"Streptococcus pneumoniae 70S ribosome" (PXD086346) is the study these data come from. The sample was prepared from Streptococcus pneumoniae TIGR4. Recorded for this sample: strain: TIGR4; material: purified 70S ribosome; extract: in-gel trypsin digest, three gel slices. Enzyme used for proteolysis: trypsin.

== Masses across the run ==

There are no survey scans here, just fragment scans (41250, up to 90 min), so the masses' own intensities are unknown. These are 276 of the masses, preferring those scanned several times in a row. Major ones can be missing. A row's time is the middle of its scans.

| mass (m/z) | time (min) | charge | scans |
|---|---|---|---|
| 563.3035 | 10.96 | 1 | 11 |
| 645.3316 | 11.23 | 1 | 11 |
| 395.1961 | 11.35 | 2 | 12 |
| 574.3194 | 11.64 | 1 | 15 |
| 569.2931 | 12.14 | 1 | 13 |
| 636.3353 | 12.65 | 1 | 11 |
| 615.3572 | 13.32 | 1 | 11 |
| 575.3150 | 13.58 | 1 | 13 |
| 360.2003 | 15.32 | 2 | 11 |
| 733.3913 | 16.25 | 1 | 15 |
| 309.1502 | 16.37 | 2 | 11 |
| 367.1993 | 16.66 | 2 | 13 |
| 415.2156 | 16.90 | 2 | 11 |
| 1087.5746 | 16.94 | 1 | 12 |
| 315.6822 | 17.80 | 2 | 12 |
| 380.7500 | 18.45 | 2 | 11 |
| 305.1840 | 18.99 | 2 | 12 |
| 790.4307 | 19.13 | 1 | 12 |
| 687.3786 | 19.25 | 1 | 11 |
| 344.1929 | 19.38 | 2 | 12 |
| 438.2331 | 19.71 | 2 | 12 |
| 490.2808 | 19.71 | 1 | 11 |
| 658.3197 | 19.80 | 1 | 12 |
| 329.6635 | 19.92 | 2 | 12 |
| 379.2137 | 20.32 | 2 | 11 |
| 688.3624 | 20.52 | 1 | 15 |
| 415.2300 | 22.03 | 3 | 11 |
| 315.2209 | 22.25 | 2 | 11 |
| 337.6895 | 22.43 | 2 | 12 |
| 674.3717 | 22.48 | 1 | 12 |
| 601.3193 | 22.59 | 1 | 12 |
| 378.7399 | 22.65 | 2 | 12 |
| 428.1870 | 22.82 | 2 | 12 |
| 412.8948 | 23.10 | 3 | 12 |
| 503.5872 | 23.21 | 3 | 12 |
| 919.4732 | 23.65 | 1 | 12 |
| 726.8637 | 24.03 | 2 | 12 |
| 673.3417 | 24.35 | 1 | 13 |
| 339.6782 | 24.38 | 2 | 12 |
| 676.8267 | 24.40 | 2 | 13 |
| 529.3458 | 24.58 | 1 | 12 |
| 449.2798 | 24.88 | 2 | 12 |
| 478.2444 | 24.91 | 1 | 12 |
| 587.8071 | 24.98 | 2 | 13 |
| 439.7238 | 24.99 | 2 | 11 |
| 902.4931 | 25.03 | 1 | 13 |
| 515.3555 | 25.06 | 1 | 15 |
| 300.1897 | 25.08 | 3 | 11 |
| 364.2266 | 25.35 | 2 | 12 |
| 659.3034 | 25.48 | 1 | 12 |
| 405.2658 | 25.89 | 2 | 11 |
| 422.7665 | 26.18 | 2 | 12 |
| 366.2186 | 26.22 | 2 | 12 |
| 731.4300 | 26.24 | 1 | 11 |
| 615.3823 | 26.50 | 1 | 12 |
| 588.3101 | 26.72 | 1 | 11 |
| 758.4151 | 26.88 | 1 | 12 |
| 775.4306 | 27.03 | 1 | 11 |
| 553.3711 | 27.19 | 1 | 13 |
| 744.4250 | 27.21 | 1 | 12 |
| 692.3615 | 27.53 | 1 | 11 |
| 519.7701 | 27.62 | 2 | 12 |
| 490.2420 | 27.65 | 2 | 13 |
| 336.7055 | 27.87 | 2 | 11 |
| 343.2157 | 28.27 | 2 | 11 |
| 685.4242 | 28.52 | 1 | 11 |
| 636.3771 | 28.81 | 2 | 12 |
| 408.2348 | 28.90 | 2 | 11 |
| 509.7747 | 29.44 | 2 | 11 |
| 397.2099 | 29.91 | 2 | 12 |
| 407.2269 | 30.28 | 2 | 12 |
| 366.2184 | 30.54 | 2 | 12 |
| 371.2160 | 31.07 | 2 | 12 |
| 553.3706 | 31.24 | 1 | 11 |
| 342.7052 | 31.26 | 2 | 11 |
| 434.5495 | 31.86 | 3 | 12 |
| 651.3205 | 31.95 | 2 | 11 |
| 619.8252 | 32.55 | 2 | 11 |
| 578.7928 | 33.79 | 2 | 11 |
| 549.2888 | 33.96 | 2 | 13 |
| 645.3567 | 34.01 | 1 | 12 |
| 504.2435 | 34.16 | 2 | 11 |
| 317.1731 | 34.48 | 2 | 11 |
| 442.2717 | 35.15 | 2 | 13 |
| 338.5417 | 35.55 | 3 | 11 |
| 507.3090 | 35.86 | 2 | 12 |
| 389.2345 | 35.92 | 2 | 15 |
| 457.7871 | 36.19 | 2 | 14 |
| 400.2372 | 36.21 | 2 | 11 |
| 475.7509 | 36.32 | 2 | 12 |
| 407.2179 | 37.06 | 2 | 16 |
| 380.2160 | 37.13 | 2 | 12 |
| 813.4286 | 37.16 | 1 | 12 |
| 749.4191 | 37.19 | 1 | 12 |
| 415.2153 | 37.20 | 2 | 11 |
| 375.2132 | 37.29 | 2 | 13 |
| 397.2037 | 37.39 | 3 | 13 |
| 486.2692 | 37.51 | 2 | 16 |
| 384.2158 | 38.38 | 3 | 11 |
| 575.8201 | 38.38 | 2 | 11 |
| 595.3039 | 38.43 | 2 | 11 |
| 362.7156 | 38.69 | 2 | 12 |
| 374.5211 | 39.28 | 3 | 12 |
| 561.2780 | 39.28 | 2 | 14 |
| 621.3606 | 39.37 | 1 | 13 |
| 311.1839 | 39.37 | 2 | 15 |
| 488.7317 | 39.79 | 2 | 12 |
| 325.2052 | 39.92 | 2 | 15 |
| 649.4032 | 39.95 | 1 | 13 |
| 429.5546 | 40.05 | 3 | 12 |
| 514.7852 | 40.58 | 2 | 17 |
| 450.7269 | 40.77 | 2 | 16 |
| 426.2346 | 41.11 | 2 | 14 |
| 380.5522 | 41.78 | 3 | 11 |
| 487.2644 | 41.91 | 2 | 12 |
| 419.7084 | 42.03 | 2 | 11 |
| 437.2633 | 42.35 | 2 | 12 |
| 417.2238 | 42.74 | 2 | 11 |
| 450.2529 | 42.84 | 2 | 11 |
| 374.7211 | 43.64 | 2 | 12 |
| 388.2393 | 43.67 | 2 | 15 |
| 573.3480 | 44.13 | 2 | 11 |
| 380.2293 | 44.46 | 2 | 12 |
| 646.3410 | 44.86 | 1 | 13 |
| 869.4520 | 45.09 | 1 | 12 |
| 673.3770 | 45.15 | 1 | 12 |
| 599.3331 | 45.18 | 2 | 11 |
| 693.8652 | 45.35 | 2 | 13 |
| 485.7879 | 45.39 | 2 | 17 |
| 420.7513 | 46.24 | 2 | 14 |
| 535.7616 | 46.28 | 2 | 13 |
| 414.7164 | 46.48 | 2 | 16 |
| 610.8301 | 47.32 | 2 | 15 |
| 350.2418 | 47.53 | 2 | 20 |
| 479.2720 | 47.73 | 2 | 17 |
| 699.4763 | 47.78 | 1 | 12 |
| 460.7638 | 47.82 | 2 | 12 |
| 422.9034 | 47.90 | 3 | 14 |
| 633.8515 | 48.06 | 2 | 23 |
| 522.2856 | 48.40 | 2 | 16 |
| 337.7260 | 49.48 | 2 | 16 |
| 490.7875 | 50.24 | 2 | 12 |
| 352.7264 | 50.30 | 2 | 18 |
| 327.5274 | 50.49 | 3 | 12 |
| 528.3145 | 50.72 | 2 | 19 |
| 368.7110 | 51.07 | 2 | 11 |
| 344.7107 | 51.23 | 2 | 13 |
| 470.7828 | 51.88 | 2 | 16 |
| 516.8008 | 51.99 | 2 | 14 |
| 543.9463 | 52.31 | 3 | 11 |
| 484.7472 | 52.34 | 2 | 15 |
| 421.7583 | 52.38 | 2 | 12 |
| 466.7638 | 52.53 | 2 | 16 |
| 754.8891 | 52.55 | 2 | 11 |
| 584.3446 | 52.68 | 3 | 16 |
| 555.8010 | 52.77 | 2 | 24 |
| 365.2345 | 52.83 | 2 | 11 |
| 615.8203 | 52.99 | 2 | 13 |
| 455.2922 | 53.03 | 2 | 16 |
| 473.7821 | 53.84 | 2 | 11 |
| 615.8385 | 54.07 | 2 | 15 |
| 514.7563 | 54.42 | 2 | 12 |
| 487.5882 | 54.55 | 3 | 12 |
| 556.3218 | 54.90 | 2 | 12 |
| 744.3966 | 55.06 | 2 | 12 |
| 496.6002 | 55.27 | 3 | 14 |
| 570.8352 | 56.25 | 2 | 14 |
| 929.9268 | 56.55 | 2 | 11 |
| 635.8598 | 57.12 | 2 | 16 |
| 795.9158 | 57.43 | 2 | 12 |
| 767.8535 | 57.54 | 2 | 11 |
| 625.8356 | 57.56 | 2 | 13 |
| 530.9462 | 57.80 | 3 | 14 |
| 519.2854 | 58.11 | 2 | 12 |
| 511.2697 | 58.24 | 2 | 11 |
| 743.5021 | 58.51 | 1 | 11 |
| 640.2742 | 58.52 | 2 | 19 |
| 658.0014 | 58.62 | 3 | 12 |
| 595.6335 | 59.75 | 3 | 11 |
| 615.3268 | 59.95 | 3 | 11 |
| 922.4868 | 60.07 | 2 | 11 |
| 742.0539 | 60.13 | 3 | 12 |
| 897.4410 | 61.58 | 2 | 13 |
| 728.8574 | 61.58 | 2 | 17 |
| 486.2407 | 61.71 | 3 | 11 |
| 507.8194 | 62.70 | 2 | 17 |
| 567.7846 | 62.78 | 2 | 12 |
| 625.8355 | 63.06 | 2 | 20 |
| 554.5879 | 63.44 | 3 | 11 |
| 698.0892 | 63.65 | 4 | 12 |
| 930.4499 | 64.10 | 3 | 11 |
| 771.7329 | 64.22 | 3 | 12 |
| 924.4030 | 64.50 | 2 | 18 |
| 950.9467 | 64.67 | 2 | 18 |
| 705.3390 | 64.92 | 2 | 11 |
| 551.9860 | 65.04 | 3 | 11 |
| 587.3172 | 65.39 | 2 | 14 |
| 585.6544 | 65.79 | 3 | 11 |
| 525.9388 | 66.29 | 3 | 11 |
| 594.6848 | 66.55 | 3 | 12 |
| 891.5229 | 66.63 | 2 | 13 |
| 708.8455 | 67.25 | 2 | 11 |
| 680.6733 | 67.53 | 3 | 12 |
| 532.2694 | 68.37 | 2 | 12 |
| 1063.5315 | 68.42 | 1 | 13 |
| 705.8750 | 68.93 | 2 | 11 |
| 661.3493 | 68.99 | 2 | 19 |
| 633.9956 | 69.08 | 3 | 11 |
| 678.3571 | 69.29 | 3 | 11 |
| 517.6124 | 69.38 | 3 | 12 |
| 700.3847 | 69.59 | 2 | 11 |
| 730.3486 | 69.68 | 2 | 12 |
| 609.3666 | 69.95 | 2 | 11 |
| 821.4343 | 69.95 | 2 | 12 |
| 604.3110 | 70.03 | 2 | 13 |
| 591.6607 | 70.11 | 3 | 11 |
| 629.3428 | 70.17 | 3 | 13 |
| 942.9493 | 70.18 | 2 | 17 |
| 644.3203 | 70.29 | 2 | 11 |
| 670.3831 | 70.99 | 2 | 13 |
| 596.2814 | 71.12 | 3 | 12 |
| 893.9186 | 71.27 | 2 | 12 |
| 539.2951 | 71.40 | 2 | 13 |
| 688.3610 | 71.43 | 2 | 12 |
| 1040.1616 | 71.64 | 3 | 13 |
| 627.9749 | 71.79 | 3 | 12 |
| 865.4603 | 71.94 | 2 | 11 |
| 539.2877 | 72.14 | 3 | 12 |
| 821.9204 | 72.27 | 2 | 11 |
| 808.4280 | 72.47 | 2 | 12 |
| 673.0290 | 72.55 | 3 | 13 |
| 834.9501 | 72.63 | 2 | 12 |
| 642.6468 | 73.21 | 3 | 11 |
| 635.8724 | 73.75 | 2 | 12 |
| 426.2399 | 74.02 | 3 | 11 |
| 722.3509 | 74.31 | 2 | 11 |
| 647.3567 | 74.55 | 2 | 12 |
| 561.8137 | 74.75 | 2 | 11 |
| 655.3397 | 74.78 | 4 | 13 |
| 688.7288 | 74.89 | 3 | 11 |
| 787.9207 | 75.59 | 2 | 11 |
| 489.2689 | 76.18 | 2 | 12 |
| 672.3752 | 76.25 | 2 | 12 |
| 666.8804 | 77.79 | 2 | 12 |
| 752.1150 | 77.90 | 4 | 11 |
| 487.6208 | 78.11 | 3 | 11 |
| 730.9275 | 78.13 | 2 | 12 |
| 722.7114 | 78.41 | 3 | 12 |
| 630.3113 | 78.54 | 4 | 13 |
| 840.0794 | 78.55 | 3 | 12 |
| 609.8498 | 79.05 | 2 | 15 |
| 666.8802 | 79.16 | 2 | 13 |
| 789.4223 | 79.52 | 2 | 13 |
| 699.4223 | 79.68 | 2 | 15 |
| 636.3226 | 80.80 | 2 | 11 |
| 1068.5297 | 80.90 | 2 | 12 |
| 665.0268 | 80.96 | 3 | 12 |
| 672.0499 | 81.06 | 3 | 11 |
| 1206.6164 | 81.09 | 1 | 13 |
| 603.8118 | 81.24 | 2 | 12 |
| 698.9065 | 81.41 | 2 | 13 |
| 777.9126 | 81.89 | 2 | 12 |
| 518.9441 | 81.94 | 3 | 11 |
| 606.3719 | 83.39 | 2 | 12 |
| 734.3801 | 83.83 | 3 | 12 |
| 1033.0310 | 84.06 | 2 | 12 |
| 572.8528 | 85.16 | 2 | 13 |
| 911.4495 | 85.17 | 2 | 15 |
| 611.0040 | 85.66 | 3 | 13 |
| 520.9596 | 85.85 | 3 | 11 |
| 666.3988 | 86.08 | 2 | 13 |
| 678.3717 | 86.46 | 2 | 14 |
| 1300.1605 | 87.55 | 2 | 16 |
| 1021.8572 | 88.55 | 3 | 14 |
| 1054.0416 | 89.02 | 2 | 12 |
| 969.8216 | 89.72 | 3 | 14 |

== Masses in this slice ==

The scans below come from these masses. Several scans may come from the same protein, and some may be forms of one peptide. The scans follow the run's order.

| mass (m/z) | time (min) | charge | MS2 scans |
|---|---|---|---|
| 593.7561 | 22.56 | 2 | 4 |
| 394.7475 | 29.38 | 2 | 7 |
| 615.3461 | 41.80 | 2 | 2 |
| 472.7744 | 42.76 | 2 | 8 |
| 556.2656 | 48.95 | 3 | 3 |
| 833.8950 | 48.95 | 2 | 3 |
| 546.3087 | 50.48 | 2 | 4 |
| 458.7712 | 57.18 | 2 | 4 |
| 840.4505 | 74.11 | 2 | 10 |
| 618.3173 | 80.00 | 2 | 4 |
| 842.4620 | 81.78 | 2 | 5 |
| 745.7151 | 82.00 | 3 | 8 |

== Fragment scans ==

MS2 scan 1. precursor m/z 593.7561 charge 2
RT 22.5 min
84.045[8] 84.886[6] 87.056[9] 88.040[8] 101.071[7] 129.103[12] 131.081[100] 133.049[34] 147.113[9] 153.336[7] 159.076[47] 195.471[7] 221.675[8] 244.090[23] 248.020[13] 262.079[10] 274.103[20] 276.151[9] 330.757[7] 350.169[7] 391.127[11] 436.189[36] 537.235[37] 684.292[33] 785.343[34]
Sequences that fit:
#1 SADQTFTC(cam)EK (very strong, 99%)
Source protein: Pyridine nucleotide-disulphide oxidoreductase (SP_0741, A0A0H2UPF6)
Identified fragments: 84.045 -> Imm-E-H2O; 88.040 -> Imm-D; 101.071 -> Imm-Q; 129.103 -> y1-H2O; 131.081 -> a2; 147.113 -> y1; 159.076 -> b2; 244.090 -> DQ internal; 274.103 -> b3; 276.151 -> y2; 350.169 -> TFT internal; 391.127 -> TC(cam)E internal; 436.189 -> y3; 537.235 -> y4; 684.292 -> y5; 785.343 -> y6

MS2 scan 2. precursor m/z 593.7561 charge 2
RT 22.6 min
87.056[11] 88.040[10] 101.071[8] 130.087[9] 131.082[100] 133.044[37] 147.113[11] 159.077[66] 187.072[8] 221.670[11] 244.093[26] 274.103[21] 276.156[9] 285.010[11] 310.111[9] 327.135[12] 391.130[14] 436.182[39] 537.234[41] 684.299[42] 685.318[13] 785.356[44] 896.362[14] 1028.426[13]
Same precursor as scan 1 and at about the same time. Recurring here: that scan's b2, b3, y1, y2, y3, y4, y5 and y6.
Sequences that fit:
#1 SADQTFTC(cam)EK (very strong, 99%)
Source protein: Pyridine nucleotide-disulphide oxidoreductase (SP_0741, A0A0H2UPF6)
Identified fragments: 88.040 -> Imm-D; 101.071 -> Imm-Q; 130.087 -> y1-NH3; 131.082 -> a2; 133.044 -> Imm-C(cam); 147.113 -> y1; 159.077 -> b2; 187.072 -> AD internal; 244.093 -> DQ internal; 274.103 -> b3; 276.156 -> y2; 391.130 -> TC(cam)E internal; 436.182 -> y3; 537.234 -> y4; 684.299 -> y5; 785.356 -> y6; 1028.426 -> y8

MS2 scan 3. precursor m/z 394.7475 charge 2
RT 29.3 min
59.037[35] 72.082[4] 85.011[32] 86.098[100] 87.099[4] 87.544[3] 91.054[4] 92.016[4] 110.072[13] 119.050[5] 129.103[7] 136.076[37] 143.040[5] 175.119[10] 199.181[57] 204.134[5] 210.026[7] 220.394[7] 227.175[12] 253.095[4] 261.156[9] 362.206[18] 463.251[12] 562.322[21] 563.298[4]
Sequences that fit:
#1 LIVTTGGK (very strong, 99%)
Source protein: Pyridine nucleotide-disulphide oxidoreductase (SP_0741, A0A0H2UPF6)
Identified fragments: 72.082 -> Imm-V; 86.098 -> Imm-L/I; 129.103 -> y1-H2O; 199.181 -> a2; 204.134 -> y2; 227.175 -> b2; 261.156 -> y3; 362.206 -> y4; 463.251 -> y5; 562.322 -> y6

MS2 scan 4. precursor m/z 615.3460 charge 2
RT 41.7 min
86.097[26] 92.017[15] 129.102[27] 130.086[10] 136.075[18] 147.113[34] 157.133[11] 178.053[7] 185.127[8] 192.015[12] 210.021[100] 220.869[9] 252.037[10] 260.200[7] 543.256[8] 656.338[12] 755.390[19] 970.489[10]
Sequences that fit:
#1 EREQLVQSIK (very strong, 99%)
Source protein: Pyridine nucleotide-disulphide oxidoreductase (SP_0741, A0A0H2UPF6)
Identified fragments: 86.097 -> Imm-L/I; 129.102 -> y1-H2O; 130.086 -> y1-NH3; 147.113 -> y1; 260.200 -> y2; 543.256 -> b4; 656.338 -> b5; 755.390 -> b6; 970.489 -> b8

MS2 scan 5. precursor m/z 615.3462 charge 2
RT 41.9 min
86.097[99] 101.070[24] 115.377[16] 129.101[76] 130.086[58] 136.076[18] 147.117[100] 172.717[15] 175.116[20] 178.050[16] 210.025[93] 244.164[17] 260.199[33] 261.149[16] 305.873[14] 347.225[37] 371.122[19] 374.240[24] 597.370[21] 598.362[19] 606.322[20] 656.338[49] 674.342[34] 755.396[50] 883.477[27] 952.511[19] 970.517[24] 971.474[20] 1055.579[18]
Same precursor as scan 4 and at about the same time. Recurring here: scan 4's b5, b6 and y2.
Sequences that fit:
#1 EREQLVQSIK (strong, 90%)
Source protein: Pyridine nucleotide-disulphide oxidoreductase (SP_0741, A0A0H2UPF6)
Identified fragments: 86.097 -> Imm-L/I; 101.070 -> Imm-Q; 129.101 -> y1-H2O; 130.086 -> y1-NH3; 260.199 -> y2; 347.225 -> y3; 656.338 -> b5; 755.396 -> b6; 883.477 -> b7

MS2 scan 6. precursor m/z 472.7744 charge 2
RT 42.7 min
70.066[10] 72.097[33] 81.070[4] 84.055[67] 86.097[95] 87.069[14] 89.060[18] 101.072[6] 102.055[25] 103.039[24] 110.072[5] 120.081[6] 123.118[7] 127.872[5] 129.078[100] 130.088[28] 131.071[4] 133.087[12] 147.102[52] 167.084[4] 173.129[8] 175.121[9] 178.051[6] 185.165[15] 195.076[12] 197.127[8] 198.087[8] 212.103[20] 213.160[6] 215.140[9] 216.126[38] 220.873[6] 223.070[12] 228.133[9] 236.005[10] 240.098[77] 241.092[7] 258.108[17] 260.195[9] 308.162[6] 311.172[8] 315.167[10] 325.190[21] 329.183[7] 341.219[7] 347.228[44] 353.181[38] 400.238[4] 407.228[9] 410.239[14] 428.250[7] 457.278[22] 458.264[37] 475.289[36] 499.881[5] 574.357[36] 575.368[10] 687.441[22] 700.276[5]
Sequences that fit:
#1 EQLVQSIK (very strong, 99%)
Source protein: Pyridine nucleotide-disulphide oxidoreductase (SP_0741, A0A0H2UPF6)
Identified fragments: 86.097 -> Imm-L/I; 101.072 -> Imm-Q; 102.055 -> a1; 130.088 -> y1-NH3; 185.165 -> LV-CO internal; 213.160 -> LV internal; 228.133 -> VQ internal; 240.098 -> b2-H2O; 258.108 -> b2; 260.195 -> y2; 311.172 -> QSI-H2O internal; 315.167 -> VQS internal; 329.183 -> QSI internal; 341.219 -> QLV internal; 347.228 -> y3; 353.181 -> b3-H2O; 428.250 -> LVQS internal; 457.278 -> y4-H2O; 458.264 -> y4-NH3; 475.289 -> y4; 574.357 -> y5; 687.441 -> y6

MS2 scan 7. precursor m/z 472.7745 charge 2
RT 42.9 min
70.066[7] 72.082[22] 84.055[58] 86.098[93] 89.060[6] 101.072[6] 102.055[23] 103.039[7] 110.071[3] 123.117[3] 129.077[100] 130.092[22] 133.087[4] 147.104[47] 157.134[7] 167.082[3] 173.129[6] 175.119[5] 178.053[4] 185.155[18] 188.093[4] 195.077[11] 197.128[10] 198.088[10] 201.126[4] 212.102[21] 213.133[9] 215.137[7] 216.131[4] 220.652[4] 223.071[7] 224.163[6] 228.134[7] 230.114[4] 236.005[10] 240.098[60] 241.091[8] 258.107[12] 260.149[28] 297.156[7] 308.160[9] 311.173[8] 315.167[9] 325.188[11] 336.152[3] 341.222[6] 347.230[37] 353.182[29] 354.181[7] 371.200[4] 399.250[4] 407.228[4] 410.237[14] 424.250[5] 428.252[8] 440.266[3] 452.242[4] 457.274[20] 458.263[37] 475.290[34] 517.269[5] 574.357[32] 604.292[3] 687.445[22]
The same precursor as scan 6 and at about the same time. The peaks in common include scan 6's b2, y3, y4, y5 and y6.
Sequences that fit:
#1 EQLVQSIK (strong, 90%)
Source protein: Pyridine nucleotide-disulphide oxidoreductase (SP_0741, A0A0H2UPF6)
Identified fragments: 72.082 -> Imm-V; 86.098 -> Imm-L/I; 101.072 -> Imm-Q; 102.055 -> a1; 228.134 -> VQ internal; 230.114 -> a2; 240.098 -> b2-H2O; 258.107 -> b2; 297.156 -> VQS-H2O internal; 315.167 -> VQS internal; 341.222 -> QLV internal; 347.230 -> y3; 353.182 -> b3-H2O; 371.200 -> b3; 399.250 -> y7-H2O++; 428.252 -> LVQS internal; 457.274 -> y4-H2O; 458.263 -> y4-NH3; 475.290 -> y4; 574.357 -> y5; 687.445 -> y6

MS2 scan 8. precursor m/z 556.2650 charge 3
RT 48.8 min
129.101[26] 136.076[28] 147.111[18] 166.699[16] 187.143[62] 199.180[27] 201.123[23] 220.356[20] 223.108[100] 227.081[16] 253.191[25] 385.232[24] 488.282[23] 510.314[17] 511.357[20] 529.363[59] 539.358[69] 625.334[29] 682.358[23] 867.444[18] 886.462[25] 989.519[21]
Sequences that fit:
#1 SYPSTGSTGFGHEIAR (strong, 90%)
Source protein: Pyridine nucleotide-disulphide oxidoreductase (SP_0741, A0A0H2UPF6)
Identified fragments: 136.076 -> Imm-Y; 223.108 -> a2; 488.282 -> y4; 625.334 -> y5; 682.358 -> y6; 886.462 -> y8

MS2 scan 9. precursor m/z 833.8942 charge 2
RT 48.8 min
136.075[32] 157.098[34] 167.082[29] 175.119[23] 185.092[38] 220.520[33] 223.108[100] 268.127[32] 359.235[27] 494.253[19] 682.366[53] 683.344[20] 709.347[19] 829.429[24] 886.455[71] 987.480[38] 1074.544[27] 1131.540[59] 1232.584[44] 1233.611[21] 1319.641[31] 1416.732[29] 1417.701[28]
Sequences that fit:
#1 SYPSTGSTGFGHEIAR (very strong, 98%)
Source protein: Pyridine nucleotide-disulphide oxidoreductase (SP_0741, A0A0H2UPF6)
Identified fragments: 136.075 -> Imm-Y; 157.098 -> PS-CO internal; 167.082 -> PS-H2O internal; 175.119 -> y1; 185.092 -> PS internal; 223.108 -> a2; 359.235 -> y3; 494.253 -> y9++; 682.366 -> y6; 829.429 -> y7; 886.455 -> y8; 1074.544 -> y10; 1131.540 -> y11; 1232.584 -> y12; 1319.641 -> y13

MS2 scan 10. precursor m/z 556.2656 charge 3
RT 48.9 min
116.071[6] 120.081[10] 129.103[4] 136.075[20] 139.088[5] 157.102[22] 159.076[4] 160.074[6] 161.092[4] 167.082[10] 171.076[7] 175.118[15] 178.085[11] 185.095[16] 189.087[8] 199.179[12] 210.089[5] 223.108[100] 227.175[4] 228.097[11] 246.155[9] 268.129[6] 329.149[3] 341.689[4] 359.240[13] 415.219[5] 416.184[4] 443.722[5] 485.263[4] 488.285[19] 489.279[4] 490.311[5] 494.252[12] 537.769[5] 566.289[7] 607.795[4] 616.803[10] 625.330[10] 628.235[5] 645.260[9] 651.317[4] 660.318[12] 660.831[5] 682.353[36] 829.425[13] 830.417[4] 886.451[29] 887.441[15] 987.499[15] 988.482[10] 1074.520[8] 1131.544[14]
Same neutral mass as scan 9, at another charge and at about the same time. The peaks in common include scan 9's y1, y3, y6, y7, y8, y9++, y10 and y11.
Sequences that fit:
#1 SYPSTGSTGFGHEIAR (very strong, 99%)
Source protein: Pyridine nucleotide-disulphide oxidoreductase (SP_0741, A0A0H2UPF6)
Identified fragments: 120.081 -> Imm-F; 136.075 -> Imm-Y; 159.076 -> TG internal; 161.092 -> ST-CO internal; 171.076 -> ST-H2O internal; 175.118 -> y1; 189.087 -> ST internal; 223.108 -> a2; 246.155 -> y2; 341.689 -> y6++; 359.240 -> y3; 415.219 -> y7++; 443.722 -> y8++; 488.285 -> y4; 494.252 -> y9++; 537.769 -> y10++; 566.289 -> y11++; 607.795 -> y12-H2O++; 616.803 -> y12++; 625.330 -> y5; 651.317 -> y13-H2O++; 660.318 -> y13++; 682.353 -> y6; 829.425 -> y7; 886.451 -> y8; 987.499 -> y9; 1074.520 -> y10; 1131.544 -> y11

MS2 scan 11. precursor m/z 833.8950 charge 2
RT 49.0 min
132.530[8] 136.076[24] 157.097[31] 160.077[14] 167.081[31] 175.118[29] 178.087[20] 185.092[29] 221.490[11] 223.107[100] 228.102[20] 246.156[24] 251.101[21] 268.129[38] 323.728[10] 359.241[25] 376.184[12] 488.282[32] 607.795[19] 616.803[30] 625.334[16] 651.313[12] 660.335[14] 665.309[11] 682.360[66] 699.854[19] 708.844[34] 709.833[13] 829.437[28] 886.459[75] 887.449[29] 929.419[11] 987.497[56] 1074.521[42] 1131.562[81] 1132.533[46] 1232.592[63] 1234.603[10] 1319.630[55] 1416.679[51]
The same neutral mass as scan 10, in a different charge state and at about the same time. The peaks in common include that scan's y5, y6, y7, y8, y9, y10, y11 and y12++.
Sequences that fit:
#1 SYPSTGSTGFGHEIAR (very strong, 99%)
Source protein: Pyridine nucleotide-disulphide oxidoreductase (SP_0741, A0A0H2UPF6)
Identified fragments: 136.076 -> Imm-Y; 157.097 -> PS-CO internal; 167.081 -> PS-H2O internal; 175.118 -> y1; 185.092 -> PS internal; 223.107 -> a2; 246.156 -> y2; 251.101 -> b2; 359.241 -> y3; 488.282 -> y4; 607.795 -> y12-H2O++; 616.803 -> y12++; 625.334 -> y5; 651.313 -> y13-H2O++; 682.360 -> y6; 708.844 -> y14++; 829.437 -> y7; 886.459 -> y8; 987.497 -> y9; 1074.521 -> y10; 1131.562 -> y11; 1232.592 -> y12; 1319.630 -> y13; 1416.679 -> y14

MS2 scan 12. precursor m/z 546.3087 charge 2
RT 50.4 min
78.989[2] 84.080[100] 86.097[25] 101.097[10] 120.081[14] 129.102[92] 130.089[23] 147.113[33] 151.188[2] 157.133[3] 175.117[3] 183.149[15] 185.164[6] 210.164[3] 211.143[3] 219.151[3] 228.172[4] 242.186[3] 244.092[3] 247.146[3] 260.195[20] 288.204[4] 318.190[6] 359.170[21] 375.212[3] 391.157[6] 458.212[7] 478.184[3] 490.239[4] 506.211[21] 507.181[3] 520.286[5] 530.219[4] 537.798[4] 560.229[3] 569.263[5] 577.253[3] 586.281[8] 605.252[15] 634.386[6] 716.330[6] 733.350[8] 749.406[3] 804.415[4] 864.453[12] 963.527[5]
Sequences that fit:
#1 KVDDQFVLK (very strong, 99%)
Source protein: Pyridine nucleotide-disulphide oxidoreductase (SP_0741, A0A0H2UPF6)
Identified fragments: 84.080 -> Imm-K-NH3; 86.097 -> Imm-L/I; 120.081 -> Imm-F; 129.102 -> y1-H2O; 147.113 -> y1; 210.164 -> b2-H2O; 211.143 -> b2-NH3; 228.172 -> b2; 242.186 -> y2-H2O; 260.195 -> y2; 375.212 -> y6++; 537.798 -> precursor-NH3++; 569.263 -> b5-NH3; 586.281 -> b5; 634.386 -> y5; 716.330 -> b6-NH3; 733.350 -> b6; 749.406 -> y6; 864.453 -> y7; 963.527 -> y8

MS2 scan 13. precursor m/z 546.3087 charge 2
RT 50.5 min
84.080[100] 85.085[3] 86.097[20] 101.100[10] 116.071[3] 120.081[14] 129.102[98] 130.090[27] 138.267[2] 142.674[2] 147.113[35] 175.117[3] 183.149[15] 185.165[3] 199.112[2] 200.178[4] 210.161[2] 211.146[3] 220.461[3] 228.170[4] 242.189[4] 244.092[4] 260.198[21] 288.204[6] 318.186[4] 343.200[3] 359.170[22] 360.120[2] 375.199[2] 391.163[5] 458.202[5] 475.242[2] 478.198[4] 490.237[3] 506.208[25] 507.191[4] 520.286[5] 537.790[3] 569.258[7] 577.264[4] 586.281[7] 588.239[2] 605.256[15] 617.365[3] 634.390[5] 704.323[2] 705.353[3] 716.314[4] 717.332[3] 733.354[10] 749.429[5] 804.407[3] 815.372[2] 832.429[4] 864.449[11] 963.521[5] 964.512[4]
The same precursor as scan 12 and at about the same time. Shared peaks include scan 12's b2, b5, b6, y1, y2, y5, y7 and y8.
Sequences that fit:
#1 KVDDQFVLK (very strong, 99%)
Source protein: Pyridine nucleotide-disulphide oxidoreductase (SP_0741, A0A0H2UPF6)
Identified fragments: 84.080 -> Imm-K-NH3; 85.085 -> Imm-K-NH3 iso1; 86.097 -> Imm-L/I; 120.081 -> Imm-F; 129.102 -> y1-H2O; 147.113 -> y1; 200.178 -> a2; 210.161 -> b2-H2O; 211.146 -> b2-NH3; 228.170 -> b2; 242.189 -> y2-H2O; 260.198 -> y2; 343.200 -> b3; 391.163 -> DQF internal; 537.790 -> precursor-NH3++; 569.258 -> b5-NH3; 586.281 -> b5; 617.365 -> y5-NH3; 634.390 -> y5; 716.314 -> b6-NH3; 733.354 -> b6; 749.429 -> y6; 832.429 -> b7; 864.449 -> y7; 963.521 -> y8

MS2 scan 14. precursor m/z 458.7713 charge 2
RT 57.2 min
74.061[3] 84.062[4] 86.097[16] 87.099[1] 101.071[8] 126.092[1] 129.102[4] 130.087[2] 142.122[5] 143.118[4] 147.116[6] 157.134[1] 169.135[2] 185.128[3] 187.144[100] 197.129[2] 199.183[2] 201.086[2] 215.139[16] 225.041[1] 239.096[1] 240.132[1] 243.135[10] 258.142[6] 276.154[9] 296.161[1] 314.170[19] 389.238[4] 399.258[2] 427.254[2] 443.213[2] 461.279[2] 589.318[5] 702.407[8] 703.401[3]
Sequences that fit:
#1 TIIEALEK (strong, 95%)
Source protein: Pyridine nucleotide-disulphide oxidoreductase (SP_0741, A0A0H2UPF6)
Identified fragments: 74.061 -> a1; 86.097 -> Imm-L/I; 87.099 -> Imm-L/I iso1; 129.102 -> y1-H2O; 130.087 -> y1-NH3; 157.134 -> AL-CO internal; 185.128 -> AL internal; 187.144 -> a2; 197.129 -> b2-H2O; 201.086 -> EA internal; 215.139 -> b2; 243.135 -> IE internal; 258.142 -> y2-H2O; 276.154 -> y2; 296.161 -> IEA-H2O internal; 314.170 -> IEA internal; 389.238 -> y3; 427.254 -> IIEA internal; 443.213 -> EALE internal; 589.318 -> y5; 702.407 -> y6

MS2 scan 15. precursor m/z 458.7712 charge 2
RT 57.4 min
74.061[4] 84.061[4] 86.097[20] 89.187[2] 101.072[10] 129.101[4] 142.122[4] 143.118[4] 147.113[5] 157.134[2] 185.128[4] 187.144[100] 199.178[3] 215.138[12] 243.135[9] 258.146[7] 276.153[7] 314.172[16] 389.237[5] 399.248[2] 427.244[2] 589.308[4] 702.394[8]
Same precursor as scan 14 and at about the same time. Shared peaks include scan 14's b2, y2, y3, y5 and y6.
Sequences that fit:
#1 TIIEALEK (very strong, 99%)
Source protein: Pyridine nucleotide-disulphide oxidoreductase (SP_0741, A0A0H2UPF6)
Identified fragments: 74.061 -> a1; 86.097 -> Imm-L/I; 129.101 -> y1-H2O; 147.113 -> y1; 157.134 -> AL-CO internal; 185.128 -> AL internal; 187.144 -> a2; 215.138 -> b2; 258.146 -> y2-H2O; 276.153 -> y2; 389.237 -> y3; 399.248 -> y7-H2O++; 589.308 -> y5; 702.394 -> y6

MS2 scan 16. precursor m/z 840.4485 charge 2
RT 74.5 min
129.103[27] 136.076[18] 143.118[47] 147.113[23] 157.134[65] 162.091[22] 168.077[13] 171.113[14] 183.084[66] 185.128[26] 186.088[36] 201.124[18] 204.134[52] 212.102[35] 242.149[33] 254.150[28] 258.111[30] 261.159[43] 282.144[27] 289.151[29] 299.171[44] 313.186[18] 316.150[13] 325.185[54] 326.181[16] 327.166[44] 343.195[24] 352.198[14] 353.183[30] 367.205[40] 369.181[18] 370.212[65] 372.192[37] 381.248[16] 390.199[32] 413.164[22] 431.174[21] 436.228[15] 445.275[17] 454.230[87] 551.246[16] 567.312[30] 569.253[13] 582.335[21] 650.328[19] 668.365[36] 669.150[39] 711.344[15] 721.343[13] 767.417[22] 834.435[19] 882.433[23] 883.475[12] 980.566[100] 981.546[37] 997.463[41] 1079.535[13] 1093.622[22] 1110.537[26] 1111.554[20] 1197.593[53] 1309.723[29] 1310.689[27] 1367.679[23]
Sequences that fit:
#1 ALQGISLDDVTLSYGK (very strong, 99%)
Source protein: Pyridine nucleotide-disulphide oxidoreductase (SP_0741, A0A0H2UPF6)
Identified fragments: 129.103 -> y1-H2O; 136.076 -> Imm-Y; 147.113 -> y1; 157.134 -> a2; 185.128 -> b2; 204.134 -> y2; 299.171 -> LQG internal; 313.186 -> b3; 316.150 -> SLD internal; 352.198 -> b4-H2O; 353.183 -> b4-NH3; 367.205 -> y3; 370.212 -> b4; 436.228 -> y4-H2O; 454.230 -> y4; 567.312 -> y5; 668.365 -> y6; 767.417 -> y7; 1197.593 -> y11; 1310.689 -> y12; 1367.679 -> y13

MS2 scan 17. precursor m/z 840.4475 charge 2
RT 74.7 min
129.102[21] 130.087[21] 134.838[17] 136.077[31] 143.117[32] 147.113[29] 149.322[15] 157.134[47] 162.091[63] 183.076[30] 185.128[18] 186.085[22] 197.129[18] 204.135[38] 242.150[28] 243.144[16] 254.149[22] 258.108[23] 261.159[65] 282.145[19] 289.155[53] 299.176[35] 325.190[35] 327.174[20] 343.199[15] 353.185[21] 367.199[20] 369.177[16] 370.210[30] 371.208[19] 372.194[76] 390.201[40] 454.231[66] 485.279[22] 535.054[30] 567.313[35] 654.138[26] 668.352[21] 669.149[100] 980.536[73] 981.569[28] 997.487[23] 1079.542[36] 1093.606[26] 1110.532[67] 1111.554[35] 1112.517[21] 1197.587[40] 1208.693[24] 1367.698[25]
Same precursor as scan 16 and at about the same time. The peaks in common include that scan's y1, y2, y3, y4, y5, y6, y11 and y13.
Sequences that fit:
#1 ALQGISLDDVTLSYGK (very strong, 99%)
Source protein: Pyridine nucleotide-disulphide oxidoreductase (SP_0741, A0A0H2UPF6)
Identified fragments: 129.102 -> y1-H2O; 130.087 -> y1-NH3; 136.077 -> Imm-Y; 147.113 -> y1; 157.134 -> a2; 185.128 -> b2; 204.135 -> y2; 353.185 -> b4-NH3; 367.199 -> y3; 370.210 -> b4; 454.231 -> y4; 567.313 -> y5; 668.352 -> y6; 997.487 -> y9; 1197.587 -> y11; 1367.698 -> y13

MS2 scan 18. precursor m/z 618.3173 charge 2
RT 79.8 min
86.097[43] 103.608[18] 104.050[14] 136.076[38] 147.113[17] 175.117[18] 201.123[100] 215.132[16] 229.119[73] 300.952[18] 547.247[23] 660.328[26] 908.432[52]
Sequences that fit:
#1 DLVTFLEENR (very strong, 99%)
Source protein: Pyridine nucleotide-disulphide oxidoreductase (SP_0741, A0A0H2UPF6)
Identified fragments: 86.097 -> Imm-L/I; 175.117 -> y1; 201.123 -> a2; 229.119 -> b2; 547.247 -> y4; 660.328 -> y5; 908.432 -> y7

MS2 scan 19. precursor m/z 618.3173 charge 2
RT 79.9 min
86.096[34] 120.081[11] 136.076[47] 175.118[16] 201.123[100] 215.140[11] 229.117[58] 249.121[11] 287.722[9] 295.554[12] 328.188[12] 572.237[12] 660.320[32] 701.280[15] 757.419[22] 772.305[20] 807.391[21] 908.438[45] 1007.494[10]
Same precursor as scan 18 and at about the same time. The peaks in common include that scan's b2, y1, y5 and y7.
Sequences that fit:
#1 DLVTFLEENR (very strong, 99%)
Source protein: Pyridine nucleotide-disulphide oxidoreductase (SP_0741, A0A0H2UPF6)
Identified fragments: 86.096 -> Imm-L/I; 120.081 -> Imm-F; 175.118 -> y1; 201.123 -> a2; 229.117 -> b2; 249.121 -> TF internal; 328.188 -> b3; 660.320 -> y5; 807.391 -> y6; 908.438 -> y7; 1007.494 -> y8

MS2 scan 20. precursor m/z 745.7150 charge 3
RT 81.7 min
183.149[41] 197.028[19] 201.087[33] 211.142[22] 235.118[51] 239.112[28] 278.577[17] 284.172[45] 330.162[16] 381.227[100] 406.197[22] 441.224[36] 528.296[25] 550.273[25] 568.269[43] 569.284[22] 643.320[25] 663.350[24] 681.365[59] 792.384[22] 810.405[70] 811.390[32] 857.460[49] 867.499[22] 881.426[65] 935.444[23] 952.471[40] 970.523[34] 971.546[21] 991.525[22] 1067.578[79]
Sequences that fit:
#1 HTITDLEAAESPLLTDFPHK (very strong, 99%)
Source protein: Pyridine nucleotide-disulphide oxidoreductase (SP_0741, A0A0H2UPF6)
Identified fragments: 183.149 -> PL-CO internal; 201.087 -> EA internal; 211.142 -> PL internal; 235.118 -> PH internal; 239.112 -> b2; 284.172 -> y2; 381.227 -> y3; 441.224 -> b8++; 528.296 -> y4; 550.273 -> b5-H2O; 568.269 -> b5; 643.320 -> y5; 663.350 -> b6-H2O; 681.365 -> b6; 792.384 -> b7-H2O; 810.405 -> b7; 857.460 -> y7; 881.426 -> b8; 952.471 -> b9; 970.523 -> y8; 1067.578 -> y9

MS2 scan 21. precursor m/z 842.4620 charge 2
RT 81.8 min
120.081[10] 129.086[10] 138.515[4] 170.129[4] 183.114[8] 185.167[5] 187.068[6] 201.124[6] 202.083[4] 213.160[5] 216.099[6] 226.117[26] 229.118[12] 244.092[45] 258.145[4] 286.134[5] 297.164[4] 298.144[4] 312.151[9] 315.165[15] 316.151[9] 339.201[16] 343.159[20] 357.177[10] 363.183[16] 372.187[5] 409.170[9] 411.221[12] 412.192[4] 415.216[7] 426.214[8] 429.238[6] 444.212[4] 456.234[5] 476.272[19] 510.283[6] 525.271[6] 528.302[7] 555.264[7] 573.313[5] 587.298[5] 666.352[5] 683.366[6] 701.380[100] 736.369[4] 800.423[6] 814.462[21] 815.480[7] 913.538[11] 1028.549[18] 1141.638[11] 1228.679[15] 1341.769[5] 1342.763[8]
Sequences that fit:
#1 GGEVLSLDVLPQLSEK (very strong, 99%)
Source protein: Pyridine nucleotide-disulphide oxidoreductase (SP_0741, A0A0H2UPF6)
Identified fragments: 183.114 -> LS-H2O internal; 187.068 -> GE internal; 201.124 -> LS internal; 213.160 -> VL internal; 216.099 -> a3; 226.117 -> PQ internal; 229.118 -> EV internal; 244.092 -> b3; 258.145 -> y2-H2O; 315.165 -> a4; 316.151 -> SLD internal; 339.201 -> LPQ internal; 343.159 -> b4; 363.183 -> y3; 415.216 -> SLDV internal; 476.272 -> y4; 525.271 -> b6-H2O; 587.298 -> y5-NH3; 683.366 -> y6-H2O; 701.380 -> y6; 814.462 -> y7; 913.538 -> y8; 1028.549 -> y9; 1141.638 -> y10; 1228.679 -> y11; 1341.769 -> y12; 1342.763 -> y12 iso1

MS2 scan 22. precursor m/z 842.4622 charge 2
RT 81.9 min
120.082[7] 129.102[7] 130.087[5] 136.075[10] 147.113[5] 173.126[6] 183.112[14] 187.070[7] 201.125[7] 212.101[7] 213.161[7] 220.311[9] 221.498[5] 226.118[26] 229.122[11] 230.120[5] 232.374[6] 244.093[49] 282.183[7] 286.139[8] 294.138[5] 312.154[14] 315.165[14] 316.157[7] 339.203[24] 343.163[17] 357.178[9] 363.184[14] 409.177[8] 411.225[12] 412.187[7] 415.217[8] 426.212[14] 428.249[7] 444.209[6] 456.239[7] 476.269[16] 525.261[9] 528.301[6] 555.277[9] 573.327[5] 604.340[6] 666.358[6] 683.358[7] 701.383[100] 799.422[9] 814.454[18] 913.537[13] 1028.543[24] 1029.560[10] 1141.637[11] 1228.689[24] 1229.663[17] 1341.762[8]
The same precursor as scan 21 and at about the same time. Shared peaks include that scan's y4, y6, y7, y8, y9, y10, y11 and y12.
Sequences that fit:
#1 GGEVLSLDVLPQLSEK (very strong, 99%)
Source protein: Pyridine nucleotide-disulphide oxidoreductase (SP_0741, A0A0H2UPF6)
Identified fragments: 129.102 -> y1-H2O; 130.087 -> y1-NH3; 147.113 -> y1; 173.126 -> LS-CO internal; 183.112 -> LS-H2O internal; 187.070 -> GE internal; 201.125 -> LS internal; 213.161 -> VL internal; 226.118 -> PQ internal; 244.093 -> b3; 286.139 -> GEV internal; 315.165 -> a4; 339.203 -> LPQ internal; 343.163 -> b4; 363.184 -> y3; 415.217 -> SLDV internal; 428.249 -> a5; 456.239 -> b5; 476.269 -> y4; 525.261 -> b6-H2O; 555.277 -> PQLSE internal; 604.340 -> y5; 701.383 -> y6; 814.454 -> y7; 913.537 -> y8; 1028.543 -> y9; 1141.637 -> y10; 1228.689 -> y11; 1341.762 -> y12

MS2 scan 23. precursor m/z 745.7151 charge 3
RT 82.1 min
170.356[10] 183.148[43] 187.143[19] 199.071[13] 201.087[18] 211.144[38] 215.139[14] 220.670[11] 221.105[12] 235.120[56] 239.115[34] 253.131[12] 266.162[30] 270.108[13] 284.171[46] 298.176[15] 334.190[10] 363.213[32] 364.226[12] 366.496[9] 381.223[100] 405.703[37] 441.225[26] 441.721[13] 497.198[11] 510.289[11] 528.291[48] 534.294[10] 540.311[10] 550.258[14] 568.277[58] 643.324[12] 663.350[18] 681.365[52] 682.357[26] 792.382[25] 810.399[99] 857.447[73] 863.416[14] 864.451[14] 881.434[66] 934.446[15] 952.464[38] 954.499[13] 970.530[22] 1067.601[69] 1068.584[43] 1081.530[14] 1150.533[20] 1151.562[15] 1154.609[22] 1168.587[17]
Same precursor as scan 20 and at about the same time. The peaks in common include scan 20's b9, y2, y3, y4, y5, y7, y8 and y9.
Sequences that fit:
#1 HTITDLEAAESPLLTDFPHK (very strong, 99%)
Source protein: Pyridine nucleotide-disulphide oxidoreductase (SP_0741, A0A0H2UPF6)
Identified fragments: 183.148 -> PL-CO internal; 187.143 -> TI-CO internal; 201.087 -> EA internal; 211.144 -> PL internal; 215.139 -> TI internal; 221.105 -> b2-H2O; 235.120 -> PH internal; 239.115 -> b2; 266.162 -> y2-H2O; 284.171 -> y2; 298.176 -> SPL internal; 334.190 -> b3-H2O; 363.213 -> y3-H2O; 381.223 -> y3; 405.703 -> b7++; 441.225 -> b8++; 528.291 -> y4; 534.294 -> y9++; 550.258 -> b5-H2O; 568.277 -> b5; 643.324 -> y5; 663.350 -> b6-H2O; 681.365 -> b6; 792.382 -> b7-H2O; 810.399 -> b7; 857.447 -> y7; 863.416 -> b8-H2O; 881.434 -> b8; 934.446 -> b9-H2O; 952.464 -> b9; 970.530 -> y8; 1067.601 -> y9; 1081.530 -> b10; 1150.533 -> b11-H2O; 1154.609 -> y10

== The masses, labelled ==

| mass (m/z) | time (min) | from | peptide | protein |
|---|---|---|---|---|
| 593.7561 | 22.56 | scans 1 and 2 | SADQTFTC(cam)EK | Pyridine nucleotide-disulphide oxidoreductase (A0A0H2UPF6) |
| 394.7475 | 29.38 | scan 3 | LIVTTGGK | Pyridine nucleotide-disulphide oxidoreductase (A0A0H2UPF6) |
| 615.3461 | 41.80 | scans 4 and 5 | EREQLVQSIK | Pyridine nucleotide-disulphide oxidoreductase (A0A0H2UPF6) |
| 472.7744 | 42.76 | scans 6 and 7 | EQLVQSIK | Pyridine nucleotide-disulphide oxidoreductase (A0A0H2UPF6) |
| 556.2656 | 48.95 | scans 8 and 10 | SYPSTGSTGFGHEIAR | Pyridine nucleotide-disulphide oxidoreductase (A0A0H2UPF6) |
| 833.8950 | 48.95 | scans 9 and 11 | SYPSTGSTGFGHEIAR | Pyridine nucleotide-disulphide oxidoreductase (A0A0H2UPF6) |
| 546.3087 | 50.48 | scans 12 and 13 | KVDDQFVLK | Pyridine nucleotide-disulphide oxidoreductase (A0A0H2UPF6) |
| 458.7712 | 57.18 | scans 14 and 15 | TIIEALEK | Pyridine nucleotide-disulphide oxidoreductase (A0A0H2UPF6) |
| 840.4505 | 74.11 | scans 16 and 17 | ALQGISLDDVTLSYGK | Pyridine nucleotide-disulphide oxidoreductase (A0A0H2UPF6) |
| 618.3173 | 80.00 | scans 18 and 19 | DLVTFLEENR | Pyridine nucleotide-disulphide oxidoreductase (A0A0H2UPF6) |
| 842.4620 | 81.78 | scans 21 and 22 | GGEVLSLDVLPQLSEK | Pyridine nucleotide-disulphide oxidoreductase (A0A0H2UPF6) |
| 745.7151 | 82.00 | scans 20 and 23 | HTITDLEAAESPLLTDFPHK | Pyridine nucleotide-disulphide oxidoreductase (A0A0H2UPF6) |

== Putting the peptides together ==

- Scans 1, 2, 3, 4, 5, 6, 7, 8, 9, 10, 11, 12, 13, 14, 15, 16, 17, 18, 19, 20, 21, 22 and 23: 11 peptides of Pyridine nucleotide-disulphide oxidoreductase (SP_0741, A0A0H2UPF6). These scans cover residues 112-119, 139-181, 185-220, 248-273 and 308-317 of its 391 residues.